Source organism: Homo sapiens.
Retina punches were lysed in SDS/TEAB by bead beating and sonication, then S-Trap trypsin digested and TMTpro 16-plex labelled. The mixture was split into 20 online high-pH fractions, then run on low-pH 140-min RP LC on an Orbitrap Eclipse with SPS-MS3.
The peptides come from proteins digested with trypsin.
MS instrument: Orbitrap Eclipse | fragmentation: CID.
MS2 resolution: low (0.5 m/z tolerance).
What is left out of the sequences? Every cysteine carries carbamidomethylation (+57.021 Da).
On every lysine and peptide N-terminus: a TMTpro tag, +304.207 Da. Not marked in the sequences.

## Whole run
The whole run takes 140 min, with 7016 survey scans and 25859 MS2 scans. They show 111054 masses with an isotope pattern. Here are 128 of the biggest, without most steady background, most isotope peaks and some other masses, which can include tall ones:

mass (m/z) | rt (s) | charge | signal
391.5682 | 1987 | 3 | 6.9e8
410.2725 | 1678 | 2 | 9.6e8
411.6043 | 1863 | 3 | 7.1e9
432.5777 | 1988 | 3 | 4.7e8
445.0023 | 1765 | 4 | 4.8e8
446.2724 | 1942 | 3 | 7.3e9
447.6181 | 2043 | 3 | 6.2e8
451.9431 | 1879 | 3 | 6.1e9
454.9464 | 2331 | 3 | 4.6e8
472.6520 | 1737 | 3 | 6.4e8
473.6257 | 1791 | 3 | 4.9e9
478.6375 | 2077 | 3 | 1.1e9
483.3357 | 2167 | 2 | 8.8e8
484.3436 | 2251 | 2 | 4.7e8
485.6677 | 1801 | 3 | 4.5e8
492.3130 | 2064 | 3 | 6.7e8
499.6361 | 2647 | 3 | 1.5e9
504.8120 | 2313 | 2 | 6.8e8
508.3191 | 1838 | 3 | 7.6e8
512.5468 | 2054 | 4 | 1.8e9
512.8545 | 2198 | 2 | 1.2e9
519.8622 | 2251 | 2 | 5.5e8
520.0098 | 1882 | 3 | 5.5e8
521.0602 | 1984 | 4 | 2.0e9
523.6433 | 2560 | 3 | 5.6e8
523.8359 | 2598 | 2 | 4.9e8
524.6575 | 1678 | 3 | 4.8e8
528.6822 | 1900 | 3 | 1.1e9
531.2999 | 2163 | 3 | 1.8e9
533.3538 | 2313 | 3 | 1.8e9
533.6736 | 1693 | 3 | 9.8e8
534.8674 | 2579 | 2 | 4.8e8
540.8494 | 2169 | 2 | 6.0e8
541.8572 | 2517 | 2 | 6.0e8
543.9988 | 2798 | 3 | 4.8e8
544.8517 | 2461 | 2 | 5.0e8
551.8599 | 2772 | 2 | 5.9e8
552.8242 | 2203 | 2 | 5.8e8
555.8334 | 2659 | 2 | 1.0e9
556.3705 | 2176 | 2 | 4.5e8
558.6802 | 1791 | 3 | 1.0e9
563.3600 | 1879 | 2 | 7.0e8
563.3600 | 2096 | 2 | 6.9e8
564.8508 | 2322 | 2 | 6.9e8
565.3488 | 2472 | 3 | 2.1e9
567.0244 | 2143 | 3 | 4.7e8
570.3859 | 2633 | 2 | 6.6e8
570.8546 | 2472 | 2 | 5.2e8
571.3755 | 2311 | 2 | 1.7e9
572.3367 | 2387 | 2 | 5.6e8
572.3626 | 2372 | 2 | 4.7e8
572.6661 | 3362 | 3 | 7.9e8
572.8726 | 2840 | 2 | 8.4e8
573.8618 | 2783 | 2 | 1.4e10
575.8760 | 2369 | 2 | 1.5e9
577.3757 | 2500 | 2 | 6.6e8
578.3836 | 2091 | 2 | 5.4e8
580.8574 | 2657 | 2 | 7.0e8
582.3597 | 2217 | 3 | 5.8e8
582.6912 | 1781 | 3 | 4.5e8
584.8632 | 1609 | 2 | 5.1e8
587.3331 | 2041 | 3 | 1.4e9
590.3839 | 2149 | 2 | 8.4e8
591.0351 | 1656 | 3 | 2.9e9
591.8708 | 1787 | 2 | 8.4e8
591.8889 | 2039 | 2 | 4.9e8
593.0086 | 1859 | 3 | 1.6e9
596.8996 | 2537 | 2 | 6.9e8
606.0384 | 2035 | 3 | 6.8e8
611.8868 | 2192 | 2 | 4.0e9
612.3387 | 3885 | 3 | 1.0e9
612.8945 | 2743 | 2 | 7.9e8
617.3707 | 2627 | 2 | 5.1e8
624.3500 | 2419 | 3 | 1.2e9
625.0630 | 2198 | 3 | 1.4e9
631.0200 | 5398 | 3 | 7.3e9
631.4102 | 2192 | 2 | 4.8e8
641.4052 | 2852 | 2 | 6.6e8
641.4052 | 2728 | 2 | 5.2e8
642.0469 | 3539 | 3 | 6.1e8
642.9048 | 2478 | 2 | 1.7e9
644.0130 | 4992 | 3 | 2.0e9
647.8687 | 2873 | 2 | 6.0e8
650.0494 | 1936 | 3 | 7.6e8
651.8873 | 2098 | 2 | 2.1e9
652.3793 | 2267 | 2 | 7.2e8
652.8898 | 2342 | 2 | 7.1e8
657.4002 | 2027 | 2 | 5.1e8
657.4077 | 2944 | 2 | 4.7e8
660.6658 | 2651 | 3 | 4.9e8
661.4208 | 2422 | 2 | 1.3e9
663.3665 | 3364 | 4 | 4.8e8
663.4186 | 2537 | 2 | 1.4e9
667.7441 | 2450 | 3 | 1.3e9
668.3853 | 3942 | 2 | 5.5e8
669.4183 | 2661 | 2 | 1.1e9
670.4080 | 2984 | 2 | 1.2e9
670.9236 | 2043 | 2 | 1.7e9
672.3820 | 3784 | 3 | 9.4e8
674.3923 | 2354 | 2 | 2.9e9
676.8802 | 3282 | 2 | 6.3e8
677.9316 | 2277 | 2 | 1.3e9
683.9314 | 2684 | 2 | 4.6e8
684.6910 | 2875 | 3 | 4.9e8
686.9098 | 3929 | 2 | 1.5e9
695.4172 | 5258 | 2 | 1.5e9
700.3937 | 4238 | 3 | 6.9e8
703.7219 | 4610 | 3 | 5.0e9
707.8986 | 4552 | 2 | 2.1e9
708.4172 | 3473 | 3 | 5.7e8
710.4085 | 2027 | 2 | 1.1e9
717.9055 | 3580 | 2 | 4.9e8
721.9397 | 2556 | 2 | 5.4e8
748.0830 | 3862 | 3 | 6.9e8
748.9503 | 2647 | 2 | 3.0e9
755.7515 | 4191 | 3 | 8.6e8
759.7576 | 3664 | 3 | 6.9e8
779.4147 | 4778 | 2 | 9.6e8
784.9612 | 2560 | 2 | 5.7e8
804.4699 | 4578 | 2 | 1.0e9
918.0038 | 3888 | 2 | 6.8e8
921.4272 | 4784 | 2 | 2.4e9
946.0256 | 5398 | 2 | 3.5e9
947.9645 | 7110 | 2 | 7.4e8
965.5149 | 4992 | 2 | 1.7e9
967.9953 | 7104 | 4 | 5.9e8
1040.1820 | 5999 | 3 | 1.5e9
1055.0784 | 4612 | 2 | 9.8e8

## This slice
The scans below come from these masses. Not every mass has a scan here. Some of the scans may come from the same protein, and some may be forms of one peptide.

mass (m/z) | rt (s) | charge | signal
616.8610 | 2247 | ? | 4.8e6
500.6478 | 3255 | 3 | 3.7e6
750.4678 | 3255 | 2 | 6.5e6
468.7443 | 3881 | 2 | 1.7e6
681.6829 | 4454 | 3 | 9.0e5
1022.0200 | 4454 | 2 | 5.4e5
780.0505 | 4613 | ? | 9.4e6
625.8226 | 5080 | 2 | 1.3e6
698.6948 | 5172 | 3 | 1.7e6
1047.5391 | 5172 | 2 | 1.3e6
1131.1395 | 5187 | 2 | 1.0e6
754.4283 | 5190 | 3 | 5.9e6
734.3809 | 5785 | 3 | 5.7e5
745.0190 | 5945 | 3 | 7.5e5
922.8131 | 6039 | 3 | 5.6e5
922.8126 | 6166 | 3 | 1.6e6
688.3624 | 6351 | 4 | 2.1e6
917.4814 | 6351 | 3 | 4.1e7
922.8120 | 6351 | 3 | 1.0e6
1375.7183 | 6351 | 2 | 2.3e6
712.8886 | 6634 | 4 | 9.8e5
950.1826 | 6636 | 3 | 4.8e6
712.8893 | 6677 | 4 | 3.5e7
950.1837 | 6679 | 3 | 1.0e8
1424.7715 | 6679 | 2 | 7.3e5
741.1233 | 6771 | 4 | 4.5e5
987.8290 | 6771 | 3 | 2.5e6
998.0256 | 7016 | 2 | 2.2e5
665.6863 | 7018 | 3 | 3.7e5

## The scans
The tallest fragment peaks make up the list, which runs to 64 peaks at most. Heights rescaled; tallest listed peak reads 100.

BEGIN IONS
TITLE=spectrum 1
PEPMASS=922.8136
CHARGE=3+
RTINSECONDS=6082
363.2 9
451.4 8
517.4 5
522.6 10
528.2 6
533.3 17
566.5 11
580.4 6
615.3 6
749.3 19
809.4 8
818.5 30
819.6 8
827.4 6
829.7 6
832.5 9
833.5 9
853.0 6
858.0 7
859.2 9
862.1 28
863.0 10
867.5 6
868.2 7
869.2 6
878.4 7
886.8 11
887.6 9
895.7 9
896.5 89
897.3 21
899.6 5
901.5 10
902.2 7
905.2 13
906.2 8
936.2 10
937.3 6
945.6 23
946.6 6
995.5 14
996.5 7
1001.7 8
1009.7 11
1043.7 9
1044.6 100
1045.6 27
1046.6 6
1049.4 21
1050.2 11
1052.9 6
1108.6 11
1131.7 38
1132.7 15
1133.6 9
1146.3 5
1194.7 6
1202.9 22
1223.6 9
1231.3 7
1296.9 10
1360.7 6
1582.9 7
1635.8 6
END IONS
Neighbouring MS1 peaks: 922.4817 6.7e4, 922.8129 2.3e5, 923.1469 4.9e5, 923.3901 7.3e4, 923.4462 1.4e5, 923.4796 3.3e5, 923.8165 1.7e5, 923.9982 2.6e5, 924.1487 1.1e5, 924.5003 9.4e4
Labelled peaks:
  363.2 y3
  533.3 y5
  749.3 y7
  896.5 y8
  995.5 y9
  1108.6 y10
  1223.6 y11
  1635.8 y15
  818.5 y15^2
  862.1 y16^2
  517.4 b2
  832.5 b5
  945.6 b6
  1044.6 b7
  1131.7 b8
  566.5 b8^2
  886.8 b14^2
  936.2 b15^2
  1009.7 b16^2
  1146.3 b19^2
  1202.9 b20^2
  1231.3 b21^2
  1296.9 b22^2
  878.4 y8-18
  809.4 y15-18^2
  853.0 y16-18^2
  897.3 y8 iso1
  946.6 b6 iso1
  1045.6 b7 iso1
  1132.7 b8 iso1
Possible identities: {"LVEEGIVSPSDLDLVM[Oxidation]SEGLGMR": 0.99}

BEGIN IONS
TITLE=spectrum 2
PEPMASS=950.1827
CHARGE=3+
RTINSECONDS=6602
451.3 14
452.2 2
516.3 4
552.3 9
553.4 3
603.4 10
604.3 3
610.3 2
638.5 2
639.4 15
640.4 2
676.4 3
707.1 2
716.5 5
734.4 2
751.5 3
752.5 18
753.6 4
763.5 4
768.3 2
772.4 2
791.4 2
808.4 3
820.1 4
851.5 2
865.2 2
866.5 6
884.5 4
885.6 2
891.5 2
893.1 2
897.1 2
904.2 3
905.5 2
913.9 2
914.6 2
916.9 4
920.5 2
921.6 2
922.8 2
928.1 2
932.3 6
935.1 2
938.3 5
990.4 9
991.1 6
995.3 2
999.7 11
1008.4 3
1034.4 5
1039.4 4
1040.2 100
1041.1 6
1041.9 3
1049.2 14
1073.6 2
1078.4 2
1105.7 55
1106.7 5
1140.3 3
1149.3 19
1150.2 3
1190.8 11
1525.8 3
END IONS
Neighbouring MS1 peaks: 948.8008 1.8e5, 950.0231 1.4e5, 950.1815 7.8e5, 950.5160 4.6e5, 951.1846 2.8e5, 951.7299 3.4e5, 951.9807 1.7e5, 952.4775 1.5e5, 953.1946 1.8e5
Labelled peaks:
  451.3 y1
  552.3 y2
  639.4 y3
  752.5 y4
  851.5 y5
  920.5 b6
  1525.8 b11
  820.1 b12^2
  884.5 b13^2
  999.7 b15^2
  1105.7 b17^2
  1149.3 b18^2
  603.4 b3-18
  716.5 b4-18
  1040.2 b16-18^2
  1140.3 b18-18^2
  1190.8 b19-18^2
  990.4 b7-17 or b15-18^2
  1049.2 b16^2 or y16-18^2
  452.2 y1 iso1
  553.4 y2 iso1
  640.4 y3 iso1
  753.6 y4 iso1
  921.6 b6 iso1
Possible identities: {"TSQIGESFEEILEETVISTK": 0.99}

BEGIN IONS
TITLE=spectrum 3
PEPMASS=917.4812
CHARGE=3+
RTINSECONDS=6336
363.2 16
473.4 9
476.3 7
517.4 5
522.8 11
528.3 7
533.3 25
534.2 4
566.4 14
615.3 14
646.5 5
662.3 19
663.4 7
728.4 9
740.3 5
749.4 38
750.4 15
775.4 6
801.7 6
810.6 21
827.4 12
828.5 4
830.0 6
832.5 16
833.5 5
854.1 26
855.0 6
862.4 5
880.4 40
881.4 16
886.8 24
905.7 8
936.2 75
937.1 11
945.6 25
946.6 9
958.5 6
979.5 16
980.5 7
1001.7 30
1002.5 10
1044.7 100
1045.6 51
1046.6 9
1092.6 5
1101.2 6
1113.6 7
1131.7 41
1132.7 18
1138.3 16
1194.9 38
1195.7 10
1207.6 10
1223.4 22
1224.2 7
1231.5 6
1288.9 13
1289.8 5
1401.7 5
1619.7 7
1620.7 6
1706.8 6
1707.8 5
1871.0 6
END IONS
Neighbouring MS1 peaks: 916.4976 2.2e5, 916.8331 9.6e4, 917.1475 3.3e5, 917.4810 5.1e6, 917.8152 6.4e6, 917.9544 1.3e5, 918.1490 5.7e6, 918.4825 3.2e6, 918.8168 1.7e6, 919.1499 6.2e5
Against scan 1, this peptide measures about 16.00 Da lighter. Recurring here: scan 1's b7, b8, b8^2, b14^2, b15^2, y3, y5 and y7. Moved by the same mass, divided by the ion's charge: that scan's b16^2 to 1001.7, b19^2 to 1138.3, b20^2 to 1194.9, b21^2 to 1223.4, b22^2 to 1288.9.
Labelled peaks:
  363.2 y3
  476.3 y4
  533.3 y5
  662.3 y6
  749.4 y7
  880.4 y8
  979.5 y9
  1092.6 y10
  1207.6 y11
  1619.7 y15
  810.6 y15^2
  1706.8 y16
  854.1 y16^2
  517.4 b2
  646.5 b3
  775.4 b4
  832.5 b5
  945.6 b6
  473.4 b6^2
  1044.7 b7
  522.8 b7^2
  1131.7 b8
  566.4 b8^2
  830.0 b13^2
  886.8 b14^2
  1871.0 b15
  936.2 b15^2
  1001.7 b16^2
  1138.3 b19^2
  1194.9 b20^2
  1223.4 b21^2
  1288.9 b22^2
  862.4 y8-18
  1113.6 b8-18
  534.2 y5 iso1
  663.4 y6 iso1
  750.4 y7 iso1
  833.5 b5 iso1
  881.4 y8 iso1
  946.6 b6 iso1
  980.5 y9 iso1
  1045.6 b7 iso1
  1132.7 b8 iso1
  1620.7 y15 iso1
  1707.8 y16 iso1
Possible identities: {"LVEEGIVSPSDLDLVMSEGLGMR": 0.99}

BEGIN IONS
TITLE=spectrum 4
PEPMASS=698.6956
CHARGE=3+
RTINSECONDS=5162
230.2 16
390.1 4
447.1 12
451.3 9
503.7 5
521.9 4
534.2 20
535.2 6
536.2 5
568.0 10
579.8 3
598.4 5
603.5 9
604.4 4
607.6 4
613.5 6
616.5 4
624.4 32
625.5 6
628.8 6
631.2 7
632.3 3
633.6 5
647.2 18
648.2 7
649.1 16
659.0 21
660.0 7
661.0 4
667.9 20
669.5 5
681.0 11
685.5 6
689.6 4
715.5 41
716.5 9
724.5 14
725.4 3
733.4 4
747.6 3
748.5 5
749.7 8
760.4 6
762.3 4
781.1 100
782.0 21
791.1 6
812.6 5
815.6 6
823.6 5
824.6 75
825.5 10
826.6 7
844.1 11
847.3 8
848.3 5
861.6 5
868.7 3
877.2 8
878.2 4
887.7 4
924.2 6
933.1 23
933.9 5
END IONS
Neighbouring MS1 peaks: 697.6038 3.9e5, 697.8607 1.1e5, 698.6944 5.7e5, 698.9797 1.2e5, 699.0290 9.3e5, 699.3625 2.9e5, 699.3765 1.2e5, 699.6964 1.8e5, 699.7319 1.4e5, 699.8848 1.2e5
Labelled peaks:
  230.2 y2
  390.1 y3
  447.1 y4
  534.2 y5
  647.2 y6
  760.4 y7
  847.3 y8
  748.5 b5
  877.2 b6
  568.0 b8^2
  624.4 b9^2
  667.9 b10^2
  724.5 b11^2
  781.1 b12^2
  824.6 b13^2
  933.1 b15^2
  659.0 b10-18^2
  715.5 b11-18^2
  844.1 b14-18^2
  535.2 y5 iso1
  648.2 y6 iso1
  848.3 y8 iso1
  878.2 b6 iso1
Possible identities: {"GSLSVEEQLSLISGCPN": 0.90}

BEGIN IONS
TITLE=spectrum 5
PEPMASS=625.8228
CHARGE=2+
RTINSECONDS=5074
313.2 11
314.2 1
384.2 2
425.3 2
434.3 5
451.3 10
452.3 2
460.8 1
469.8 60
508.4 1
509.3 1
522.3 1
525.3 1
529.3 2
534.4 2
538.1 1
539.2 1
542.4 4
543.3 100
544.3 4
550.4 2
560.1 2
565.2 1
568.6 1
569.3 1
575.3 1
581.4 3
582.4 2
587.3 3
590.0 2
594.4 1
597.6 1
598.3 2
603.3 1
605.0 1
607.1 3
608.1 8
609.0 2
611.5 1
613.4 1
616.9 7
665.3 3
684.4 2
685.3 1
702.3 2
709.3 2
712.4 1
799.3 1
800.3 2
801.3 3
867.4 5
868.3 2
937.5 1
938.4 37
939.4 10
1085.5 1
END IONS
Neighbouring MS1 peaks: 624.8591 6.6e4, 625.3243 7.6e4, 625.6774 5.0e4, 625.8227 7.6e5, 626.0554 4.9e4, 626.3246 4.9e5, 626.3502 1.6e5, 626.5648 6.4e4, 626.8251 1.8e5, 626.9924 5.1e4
Labelled peaks:
  313.2 y2
  542.4 y5
  581.4 b2
  709.3 b3
  867.4 b5
  938.4 b6
  616.9 p-18^2
  868.3 b5 iso1
  939.4 b6 iso1
Possible identities: {"FEQSAAFF": 0.99}

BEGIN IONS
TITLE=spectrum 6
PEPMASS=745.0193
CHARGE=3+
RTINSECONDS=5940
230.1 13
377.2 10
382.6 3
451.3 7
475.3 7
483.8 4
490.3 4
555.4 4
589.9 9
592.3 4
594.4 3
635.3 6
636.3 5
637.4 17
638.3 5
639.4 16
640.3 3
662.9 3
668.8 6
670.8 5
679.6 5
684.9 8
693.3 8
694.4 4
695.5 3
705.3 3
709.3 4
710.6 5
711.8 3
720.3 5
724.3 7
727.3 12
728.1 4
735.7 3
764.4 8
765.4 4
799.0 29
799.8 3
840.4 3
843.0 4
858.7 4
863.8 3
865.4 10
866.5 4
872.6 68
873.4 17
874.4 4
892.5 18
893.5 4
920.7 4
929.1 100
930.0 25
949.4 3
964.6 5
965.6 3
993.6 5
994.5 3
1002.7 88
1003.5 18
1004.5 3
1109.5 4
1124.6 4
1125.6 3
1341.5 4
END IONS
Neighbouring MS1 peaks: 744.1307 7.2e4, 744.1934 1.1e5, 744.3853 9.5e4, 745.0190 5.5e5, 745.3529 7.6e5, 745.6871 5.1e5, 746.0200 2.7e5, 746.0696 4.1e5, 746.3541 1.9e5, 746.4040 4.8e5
Labelled peaks: no ion series assigned
Possible identities: unknown

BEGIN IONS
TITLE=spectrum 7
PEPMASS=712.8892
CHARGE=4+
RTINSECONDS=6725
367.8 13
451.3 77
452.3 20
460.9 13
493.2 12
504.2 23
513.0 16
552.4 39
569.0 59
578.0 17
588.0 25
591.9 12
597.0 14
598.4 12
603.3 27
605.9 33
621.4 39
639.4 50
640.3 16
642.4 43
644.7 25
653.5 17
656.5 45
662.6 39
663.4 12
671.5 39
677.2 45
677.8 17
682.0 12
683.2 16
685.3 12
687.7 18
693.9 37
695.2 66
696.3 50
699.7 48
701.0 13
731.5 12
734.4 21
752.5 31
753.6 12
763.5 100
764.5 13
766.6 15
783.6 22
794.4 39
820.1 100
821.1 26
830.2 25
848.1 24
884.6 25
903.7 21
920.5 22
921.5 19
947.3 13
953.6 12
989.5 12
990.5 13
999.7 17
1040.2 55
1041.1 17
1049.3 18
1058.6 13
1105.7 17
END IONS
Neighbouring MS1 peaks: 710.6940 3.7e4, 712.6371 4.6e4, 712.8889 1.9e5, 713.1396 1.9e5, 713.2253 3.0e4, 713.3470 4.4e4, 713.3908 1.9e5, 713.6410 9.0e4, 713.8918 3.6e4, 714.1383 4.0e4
The same neutral mass as scan 2, in a different charge state, but 2 min later. Recurring here: scan 2's b6, b12^2, b13^2, b15^2, y1, y2, y3 and y4.
Labelled peaks:
  451.3 y1
  552.4 y2
  639.4 y3
  752.5 y4
  605.9 y8^2
  662.6 y9^2
  783.6 y11^2
  848.1 y12^2
  493.2 b2
  621.4 b3
  734.4 b4
  920.5 b6
  763.5 b11^2
  820.1 b12^2
  884.6 b13^2
  999.7 b15^2
  989.5 b7-18
  1040.2 b16-18^2
  990.5 b7-17 or b15-18^2
  1049.3 b16^2 or y16-18^2
  1105.7 b17^2 or y17-18^2
  452.3 y1 iso1
  640.3 y3 iso1
  753.6 y4 iso1
Possible identities: {"TSQIGESFEEILEETVISTK": 0.99}

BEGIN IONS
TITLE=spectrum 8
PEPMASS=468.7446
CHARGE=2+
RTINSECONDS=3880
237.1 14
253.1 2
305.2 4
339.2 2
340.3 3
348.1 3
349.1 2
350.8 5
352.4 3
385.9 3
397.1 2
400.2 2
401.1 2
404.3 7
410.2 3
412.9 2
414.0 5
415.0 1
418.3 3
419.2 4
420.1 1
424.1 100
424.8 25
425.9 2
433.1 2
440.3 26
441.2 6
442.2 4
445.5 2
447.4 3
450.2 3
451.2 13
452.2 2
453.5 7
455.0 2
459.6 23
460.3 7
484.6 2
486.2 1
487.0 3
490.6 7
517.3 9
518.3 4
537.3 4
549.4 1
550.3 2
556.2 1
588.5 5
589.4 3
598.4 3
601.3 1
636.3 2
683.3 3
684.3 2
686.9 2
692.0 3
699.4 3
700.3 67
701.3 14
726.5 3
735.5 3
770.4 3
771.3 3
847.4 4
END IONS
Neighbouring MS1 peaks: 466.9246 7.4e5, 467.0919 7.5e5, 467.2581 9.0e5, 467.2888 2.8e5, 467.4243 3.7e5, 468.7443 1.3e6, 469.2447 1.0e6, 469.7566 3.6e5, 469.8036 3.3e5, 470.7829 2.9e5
Labelled peaks: no ion series assigned
Possible identities: no confident match

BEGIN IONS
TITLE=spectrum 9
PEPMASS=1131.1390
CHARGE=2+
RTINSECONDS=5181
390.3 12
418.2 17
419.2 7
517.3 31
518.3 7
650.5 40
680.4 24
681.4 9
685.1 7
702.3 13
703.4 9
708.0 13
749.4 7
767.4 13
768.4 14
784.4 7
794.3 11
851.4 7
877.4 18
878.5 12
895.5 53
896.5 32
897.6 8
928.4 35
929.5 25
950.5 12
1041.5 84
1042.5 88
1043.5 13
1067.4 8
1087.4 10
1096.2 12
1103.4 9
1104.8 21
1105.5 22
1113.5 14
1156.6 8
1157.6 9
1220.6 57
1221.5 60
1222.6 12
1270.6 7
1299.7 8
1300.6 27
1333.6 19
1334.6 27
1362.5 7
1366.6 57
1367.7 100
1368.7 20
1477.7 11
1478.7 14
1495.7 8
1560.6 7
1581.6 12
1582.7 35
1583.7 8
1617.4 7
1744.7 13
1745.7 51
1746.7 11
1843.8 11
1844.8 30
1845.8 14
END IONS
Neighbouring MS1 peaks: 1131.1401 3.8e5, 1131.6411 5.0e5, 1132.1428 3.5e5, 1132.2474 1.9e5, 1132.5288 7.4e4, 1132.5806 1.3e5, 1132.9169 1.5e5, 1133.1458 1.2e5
Labelled peaks:
  702.3 y6
  928.4 y8
  1041.5 y9
  1156.6 y10
  1366.6 y12
  1581.6 y14
  1744.7 y15
  1843.8 y16
  418.2 b1
  517.3 b2
  680.4 b3
  767.4 b4
  895.5 b5
  1105.5 b7
  1220.6 b8
  1333.6 b9
  1745.7 b13
  1477.7 y13-17
  749.4 b4-18
  877.4 b5-18
  390.3 a1
  419.2 b1 iso1
  518.3 b2 iso1
  681.4 b3 iso1
  896.5 b5 iso1
  929.5 y8 iso1
  1746.7 b13 iso1
Possible identities: {"LVYSQPLDLPESVEVIR": 0.99}

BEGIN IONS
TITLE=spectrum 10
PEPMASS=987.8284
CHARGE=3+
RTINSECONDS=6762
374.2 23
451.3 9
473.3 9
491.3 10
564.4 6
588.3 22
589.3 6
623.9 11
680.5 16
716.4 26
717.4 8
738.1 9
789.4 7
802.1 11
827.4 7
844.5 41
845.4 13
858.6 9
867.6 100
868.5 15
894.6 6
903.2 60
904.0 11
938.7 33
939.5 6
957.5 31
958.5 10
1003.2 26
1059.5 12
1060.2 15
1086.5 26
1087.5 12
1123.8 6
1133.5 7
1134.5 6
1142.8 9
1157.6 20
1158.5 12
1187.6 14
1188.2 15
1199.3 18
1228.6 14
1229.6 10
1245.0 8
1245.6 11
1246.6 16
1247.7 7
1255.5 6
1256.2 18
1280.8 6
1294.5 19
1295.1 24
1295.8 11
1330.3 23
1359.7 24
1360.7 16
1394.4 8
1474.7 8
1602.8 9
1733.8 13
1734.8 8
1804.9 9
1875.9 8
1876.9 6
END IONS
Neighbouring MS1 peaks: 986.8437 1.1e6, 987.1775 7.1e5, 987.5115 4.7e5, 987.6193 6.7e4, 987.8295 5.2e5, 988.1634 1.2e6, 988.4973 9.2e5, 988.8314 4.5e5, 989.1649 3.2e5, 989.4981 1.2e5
Labelled peaks:
  374.2 y3
  473.3 y4
  588.3 y5
  716.4 y6
  844.5 y7
  957.5 y8
  1086.5 y9
  1157.6 y10
  1228.6 y11
  680.5 y12^2
  491.3 b1
  789.4 b4
  1133.5 b7
  1246.6 b8
  623.9 b8^2
  1474.7 b10
  738.1 b10^2
  1733.8 b12
  867.6 b12^2
  1804.9 b13
  903.2 b13^2
  1875.9 b14
  938.7 b14^2
  1003.2 b15^2
  1059.5 b16^2
  1123.8 b17^2
  1187.6 b18^2
  1245.0 b19^2
  1295.1 b20^2
  1330.3 b21^2
  1394.4 b22^2
  827.4 y7-17
  802.1 y14^2 or b11^2
  858.6 y15^2 or b12-18^2
  1359.7 y12 or b9
  1602.8 b11 or y14
  589.3 y5 iso1
  717.4 y6 iso1
  845.4 y7 iso1
  958.5 y8 iso1
  1087.5 y9 iso1
  1134.5 b7 iso1
  1158.5 y10 iso1
  1247.7 b8 iso1
  1734.8 b12 iso1
  1876.9 b14 iso1
Possible identities: {"WGLQDNDLLDQMAAELQQDVAQR": 0.99}

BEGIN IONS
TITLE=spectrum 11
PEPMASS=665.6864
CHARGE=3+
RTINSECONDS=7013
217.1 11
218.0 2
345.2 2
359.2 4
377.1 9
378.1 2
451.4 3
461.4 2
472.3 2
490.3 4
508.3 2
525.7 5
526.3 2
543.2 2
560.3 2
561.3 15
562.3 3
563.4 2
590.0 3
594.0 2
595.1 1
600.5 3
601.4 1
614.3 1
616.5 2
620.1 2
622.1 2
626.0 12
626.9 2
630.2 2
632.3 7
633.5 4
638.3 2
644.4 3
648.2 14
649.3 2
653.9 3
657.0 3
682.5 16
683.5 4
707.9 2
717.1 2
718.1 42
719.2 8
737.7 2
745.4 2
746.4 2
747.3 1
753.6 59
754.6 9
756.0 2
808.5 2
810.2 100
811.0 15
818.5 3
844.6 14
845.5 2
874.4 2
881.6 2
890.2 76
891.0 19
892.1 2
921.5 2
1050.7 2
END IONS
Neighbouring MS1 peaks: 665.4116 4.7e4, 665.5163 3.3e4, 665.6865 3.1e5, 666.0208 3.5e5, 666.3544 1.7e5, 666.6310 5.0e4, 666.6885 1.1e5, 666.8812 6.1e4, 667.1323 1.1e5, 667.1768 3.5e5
Labelled peaks:
  217.1 y2
  377.1 y3
  490.3 y4
  632.3 y6
  874.4 y8
  808.5 b5
  626.0 b9^2
  682.5 b10^2
  718.1 b11^2
  753.6 b12^2
  810.2 b13^2
  890.2 b14^2
  359.2 y3-18
  472.3 y4-18
  561.3 y5 or b8^2
  378.1 y3 iso1
Possible identities: {"FGEGLLEAELAALCPT": 0.90}

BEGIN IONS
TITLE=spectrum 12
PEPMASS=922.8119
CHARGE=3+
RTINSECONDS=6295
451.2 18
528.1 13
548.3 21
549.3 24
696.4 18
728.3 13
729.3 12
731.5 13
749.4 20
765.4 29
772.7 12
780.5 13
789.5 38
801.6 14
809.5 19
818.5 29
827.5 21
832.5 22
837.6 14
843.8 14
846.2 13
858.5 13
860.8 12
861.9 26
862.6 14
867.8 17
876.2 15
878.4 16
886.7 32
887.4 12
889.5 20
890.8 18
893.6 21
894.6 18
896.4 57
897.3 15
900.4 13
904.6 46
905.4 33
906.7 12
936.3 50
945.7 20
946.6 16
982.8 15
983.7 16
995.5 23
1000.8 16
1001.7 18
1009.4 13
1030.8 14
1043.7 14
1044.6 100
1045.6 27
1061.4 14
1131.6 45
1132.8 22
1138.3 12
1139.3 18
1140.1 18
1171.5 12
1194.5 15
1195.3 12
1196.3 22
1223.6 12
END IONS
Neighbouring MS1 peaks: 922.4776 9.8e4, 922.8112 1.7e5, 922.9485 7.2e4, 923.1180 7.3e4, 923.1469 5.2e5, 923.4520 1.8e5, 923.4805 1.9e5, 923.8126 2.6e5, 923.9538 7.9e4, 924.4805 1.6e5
Same precursor as scan 1, but 4 min later. A modification may sit on another residue here, which would move the fragments between the two sites. Recurring here: scan 1's b8, b14^2, b15^2, y8, y9, y11, y15^2 and y16^2.
Labelled peaks:
  549.3 y5
  765.4 y7
  896.4 y8
  995.5 y9
  1223.6 y11
  818.5 y15^2
  861.9 y16^2
  832.5 b5
  1044.6 b7
  1131.6 b8
  772.7 b12^2
  886.7 b14^2
  936.3 b15^2
  1001.7 b16^2
  1138.3 b19^2
  897.3 y8 iso1
  1045.6 b7 iso1
  1132.8 b8 iso1
Possible identities: {"LVEEGIVSPSDLDLVMSEGLGM[Oxidation]R": 0.85, "LVEEGIVSPSDLDLVM[Oxidation]SEGLGMR": 0.05}

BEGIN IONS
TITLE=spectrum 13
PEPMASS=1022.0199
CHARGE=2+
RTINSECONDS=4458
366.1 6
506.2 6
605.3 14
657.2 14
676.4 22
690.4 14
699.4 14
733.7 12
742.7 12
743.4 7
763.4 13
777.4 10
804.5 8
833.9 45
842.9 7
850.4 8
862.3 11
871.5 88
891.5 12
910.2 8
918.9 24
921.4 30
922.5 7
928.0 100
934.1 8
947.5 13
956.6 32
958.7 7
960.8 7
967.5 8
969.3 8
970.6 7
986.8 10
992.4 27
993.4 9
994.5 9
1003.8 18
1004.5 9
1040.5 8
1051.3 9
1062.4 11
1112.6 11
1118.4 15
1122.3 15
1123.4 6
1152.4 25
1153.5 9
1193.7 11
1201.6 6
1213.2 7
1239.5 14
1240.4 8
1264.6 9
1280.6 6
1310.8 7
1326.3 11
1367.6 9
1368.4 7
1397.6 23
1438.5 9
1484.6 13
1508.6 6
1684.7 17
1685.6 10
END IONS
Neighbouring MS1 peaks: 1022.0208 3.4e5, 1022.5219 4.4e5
Labelled peaks:
  804.5 y9
  891.5 y10
  1122.3 y12
  1280.6 y14
  1367.6 y15
  1438.5 y16
  506.2 b2
  605.3 b3
  676.4 b4
  763.4 b5
  850.4 b6
  921.4 b7
  992.4 b8
  1152.4 b9
  1239.5 b10
  1397.6 b12
  1484.6 b13
  1684.7 b15
  699.4 y8-18
  922.5 b7 iso1
  993.4 b8 iso1
  1123.4 y12 iso1
  1153.5 b9 iso1
  1240.4 b10 iso1
  1368.4 y15 iso1
  1685.6 b15 iso1
Possible identities: {"SNVASSAACSSASSLGLGL": 0.99}

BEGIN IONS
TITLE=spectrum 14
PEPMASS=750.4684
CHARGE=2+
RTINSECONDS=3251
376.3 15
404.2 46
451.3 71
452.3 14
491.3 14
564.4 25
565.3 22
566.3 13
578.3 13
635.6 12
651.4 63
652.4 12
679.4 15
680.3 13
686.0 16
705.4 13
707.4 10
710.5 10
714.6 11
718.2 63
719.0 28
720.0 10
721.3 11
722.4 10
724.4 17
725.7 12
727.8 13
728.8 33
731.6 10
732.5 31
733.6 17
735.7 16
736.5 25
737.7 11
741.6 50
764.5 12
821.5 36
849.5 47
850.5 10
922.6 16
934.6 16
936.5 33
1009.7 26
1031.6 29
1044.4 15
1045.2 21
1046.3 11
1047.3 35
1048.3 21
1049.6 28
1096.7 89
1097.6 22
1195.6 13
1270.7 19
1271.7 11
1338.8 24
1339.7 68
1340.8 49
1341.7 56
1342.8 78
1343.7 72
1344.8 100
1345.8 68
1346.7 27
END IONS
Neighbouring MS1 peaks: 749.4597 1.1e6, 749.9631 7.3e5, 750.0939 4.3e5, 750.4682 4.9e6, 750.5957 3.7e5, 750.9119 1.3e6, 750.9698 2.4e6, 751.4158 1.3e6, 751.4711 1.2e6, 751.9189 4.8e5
Labelled peaks:
  451.3 y1
  564.4 y2
  651.4 y3
  764.5 y4
  821.5 y5
  922.6 y6
  1009.7 y7
  1096.7 y8
  404.2 b1
  491.3 b2
  578.3 b3
  679.4 b4
  736.5 b5
  849.5 b6
  936.5 b7
  1049.6 b8
  1031.6 b8-18
  376.3 a1
  741.6 p-18^2
  452.3 y1 iso1
  652.4 y3 iso1
  737.7 b5 iso1
  850.5 b6 iso1
  1097.6 y8 iso1
Possible identities: {"VSSTGLSLK": 0.99}

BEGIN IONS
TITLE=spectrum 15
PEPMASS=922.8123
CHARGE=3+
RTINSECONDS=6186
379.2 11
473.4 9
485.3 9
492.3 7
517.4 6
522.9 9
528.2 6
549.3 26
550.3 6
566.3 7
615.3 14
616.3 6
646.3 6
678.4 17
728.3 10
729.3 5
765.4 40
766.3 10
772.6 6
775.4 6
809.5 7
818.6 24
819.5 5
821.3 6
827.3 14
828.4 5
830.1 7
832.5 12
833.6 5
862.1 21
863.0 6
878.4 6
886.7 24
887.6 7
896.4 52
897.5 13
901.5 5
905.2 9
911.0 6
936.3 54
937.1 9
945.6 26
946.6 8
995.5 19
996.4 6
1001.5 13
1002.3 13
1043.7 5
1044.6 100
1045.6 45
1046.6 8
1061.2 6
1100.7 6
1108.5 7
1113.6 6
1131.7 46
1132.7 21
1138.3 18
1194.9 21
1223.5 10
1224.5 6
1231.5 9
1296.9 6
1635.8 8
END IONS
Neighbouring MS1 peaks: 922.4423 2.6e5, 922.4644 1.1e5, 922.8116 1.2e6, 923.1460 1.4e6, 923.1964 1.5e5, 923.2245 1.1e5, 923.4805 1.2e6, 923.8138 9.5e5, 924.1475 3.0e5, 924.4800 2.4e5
The same precursor as scan 12, but 2 min earlier. Shared peaks include scan 12's b19^2, y5, y7, y8, y9, y11, y15^2 and y16^2.
Labelled peaks:
  379.2 y3
  492.3 y4
  549.3 y5
  678.4 y6
  765.4 y7
  896.4 y8
  995.5 y9
  1108.5 y10
  1223.5 y11
  1635.8 y15
  818.6 y15^2
  862.1 y16^2
  1061.2 y20^2
  517.4 b2
  646.3 b3
  775.4 b4
  832.5 b5
  945.6 b6
  473.4 b6^2
  1044.6 b7
  522.9 b7^2
  1131.7 b8
  566.3 b8^2
  772.6 b12^2
  830.1 b13^2
  886.7 b14^2
  936.3 b15^2
  1001.5 b16^2
  1138.3 b19^2
  1194.9 b20^2
  1296.9 b22^2
  878.4 y8-18
  809.5 y15-18^2
  1113.6 b8-18
  1100.7 b18-18^2
  550.3 y5 iso1
  766.3 y7 iso1
  833.6 b5 iso1
  897.5 y8 iso1
  946.6 b6 iso1
  1045.6 b7 iso1
  1132.7 b8 iso1
  1224.5 y11 iso1
Possible identities: {"LVEEGIVSPSDLDLVMSEGLGM[Oxidation]R": 0.99}

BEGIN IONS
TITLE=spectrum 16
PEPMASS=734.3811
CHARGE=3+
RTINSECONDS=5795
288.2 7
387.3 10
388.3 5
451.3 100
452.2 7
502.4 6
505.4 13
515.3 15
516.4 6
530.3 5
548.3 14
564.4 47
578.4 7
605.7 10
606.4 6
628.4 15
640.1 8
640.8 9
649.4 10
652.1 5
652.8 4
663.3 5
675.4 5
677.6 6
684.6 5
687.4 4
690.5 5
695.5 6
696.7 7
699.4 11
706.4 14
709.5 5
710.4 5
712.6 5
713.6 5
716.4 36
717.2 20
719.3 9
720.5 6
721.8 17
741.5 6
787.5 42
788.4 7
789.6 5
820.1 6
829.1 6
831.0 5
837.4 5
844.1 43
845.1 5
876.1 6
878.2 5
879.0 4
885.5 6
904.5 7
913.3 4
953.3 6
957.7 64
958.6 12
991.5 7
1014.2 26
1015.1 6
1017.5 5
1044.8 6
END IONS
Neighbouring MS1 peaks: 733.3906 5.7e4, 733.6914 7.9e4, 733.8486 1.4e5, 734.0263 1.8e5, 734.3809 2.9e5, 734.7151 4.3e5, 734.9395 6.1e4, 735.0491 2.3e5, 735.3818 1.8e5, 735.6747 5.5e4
Labelled peaks:
  288.2 y2
  387.3 y3
  515.3 y4
  628.4 y5
  741.5 y6
  904.5 y7
  991.5 y8
  578.4 b2
  709.5 b3
  837.4 b4
  605.7 b7^2
  649.4 b8^2
  787.5 b10^2
  844.1 b11^2
  957.7 b13^2
  1014.2 b14^2
  721.8 b9-18^2
  516.4 y4 iso1
Possible identities: {"CIMQEDESYLLQVLR": 0.90}

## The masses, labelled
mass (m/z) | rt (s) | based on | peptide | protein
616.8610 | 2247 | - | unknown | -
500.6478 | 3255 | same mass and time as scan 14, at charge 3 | VSSTGLSLK | INA
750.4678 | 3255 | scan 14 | VSSTGLSLK | INA
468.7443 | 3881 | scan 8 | unknown | -
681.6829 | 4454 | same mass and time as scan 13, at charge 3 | SNVASSAACSSASSLGLGL | INA
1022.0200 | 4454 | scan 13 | SNVASSAACSSASSLGLGL | INA
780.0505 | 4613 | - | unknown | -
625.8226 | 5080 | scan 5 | FEQSAAFF | DMXL2
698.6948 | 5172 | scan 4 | GSLSVEEQLSLISGCPN | CRYL1
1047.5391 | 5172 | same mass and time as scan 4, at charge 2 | GSLSVEEQLSLISGCPN | CRYL1
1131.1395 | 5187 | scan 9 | LVYSQPLDLPESVEVIR | DMXL2
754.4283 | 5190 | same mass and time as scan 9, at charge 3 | LVYSQPLDLPESVEVIR | DMXL2
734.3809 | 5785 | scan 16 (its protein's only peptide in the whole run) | CIMQEDESYLLQVLR | GAPVD1 (rests on one peptide)
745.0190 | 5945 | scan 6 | unknown | -
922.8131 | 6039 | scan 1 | LVEEGIVSPSDLDLVM[Oxidation]SEGLGMR | CRYL1
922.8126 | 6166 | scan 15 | LVEEGIVSPSDLDLVMSEGLGM[Oxidation]R | CRYL1
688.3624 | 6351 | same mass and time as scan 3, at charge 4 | LVEEGIVSPSDLDLVMSEGLGMR | CRYL1
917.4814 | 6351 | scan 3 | LVEEGIVSPSDLDLVMSEGLGMR | CRYL1
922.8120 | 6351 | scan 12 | LVEEGIVSPSDLDLVMSEGLGM[Oxidation]R (site uncertain) | CRYL1
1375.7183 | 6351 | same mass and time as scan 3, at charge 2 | LVEEGIVSPSDLDLVMSEGLGMR | CRYL1
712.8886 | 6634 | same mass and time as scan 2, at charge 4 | TSQIGESFEEILEETVISTK | INA
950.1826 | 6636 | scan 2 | TSQIGESFEEILEETVISTK | INA
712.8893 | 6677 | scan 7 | TSQIGESFEEILEETVISTK | INA
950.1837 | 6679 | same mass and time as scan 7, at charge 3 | TSQIGESFEEILEETVISTK | INA
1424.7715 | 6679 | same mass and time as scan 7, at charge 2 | TSQIGESFEEILEETVISTK | INA
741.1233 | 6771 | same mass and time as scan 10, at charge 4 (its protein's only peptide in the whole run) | WGLQDNDLLDQMAAELQQDVAQR | RP1L1 (rests on one peptide)
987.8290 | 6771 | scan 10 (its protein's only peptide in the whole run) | WGLQDNDLLDQMAAELQQDVAQR | RP1L1 (rests on one peptide)
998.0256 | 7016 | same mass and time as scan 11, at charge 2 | FGEGLLEAELAALCPT | HSPB6
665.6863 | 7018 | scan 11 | FGEGLLEAELAALCPT | HSPB6

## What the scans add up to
- Scans 1, 3, 4, 12 and 15: 2 peptides of Lambda-crystallin homolog (CRYL1, Q9Y2S2). These scans cover residues 64-80 and 209-231 of its 319 residues.
- Scans 2, 7, 13 and 14: 3 peptides of Alpha-internexin (INA, Q16352). These scans cover residues 46-64, 439-447 and 463-482 of its 499 residues.
- Scans 5 and 9: 2 peptides of DmX-like protein 2 (DMXL2, Q8TDJ6). These scans cover residues 976-992 and 1721-1728 of its 3036 residues.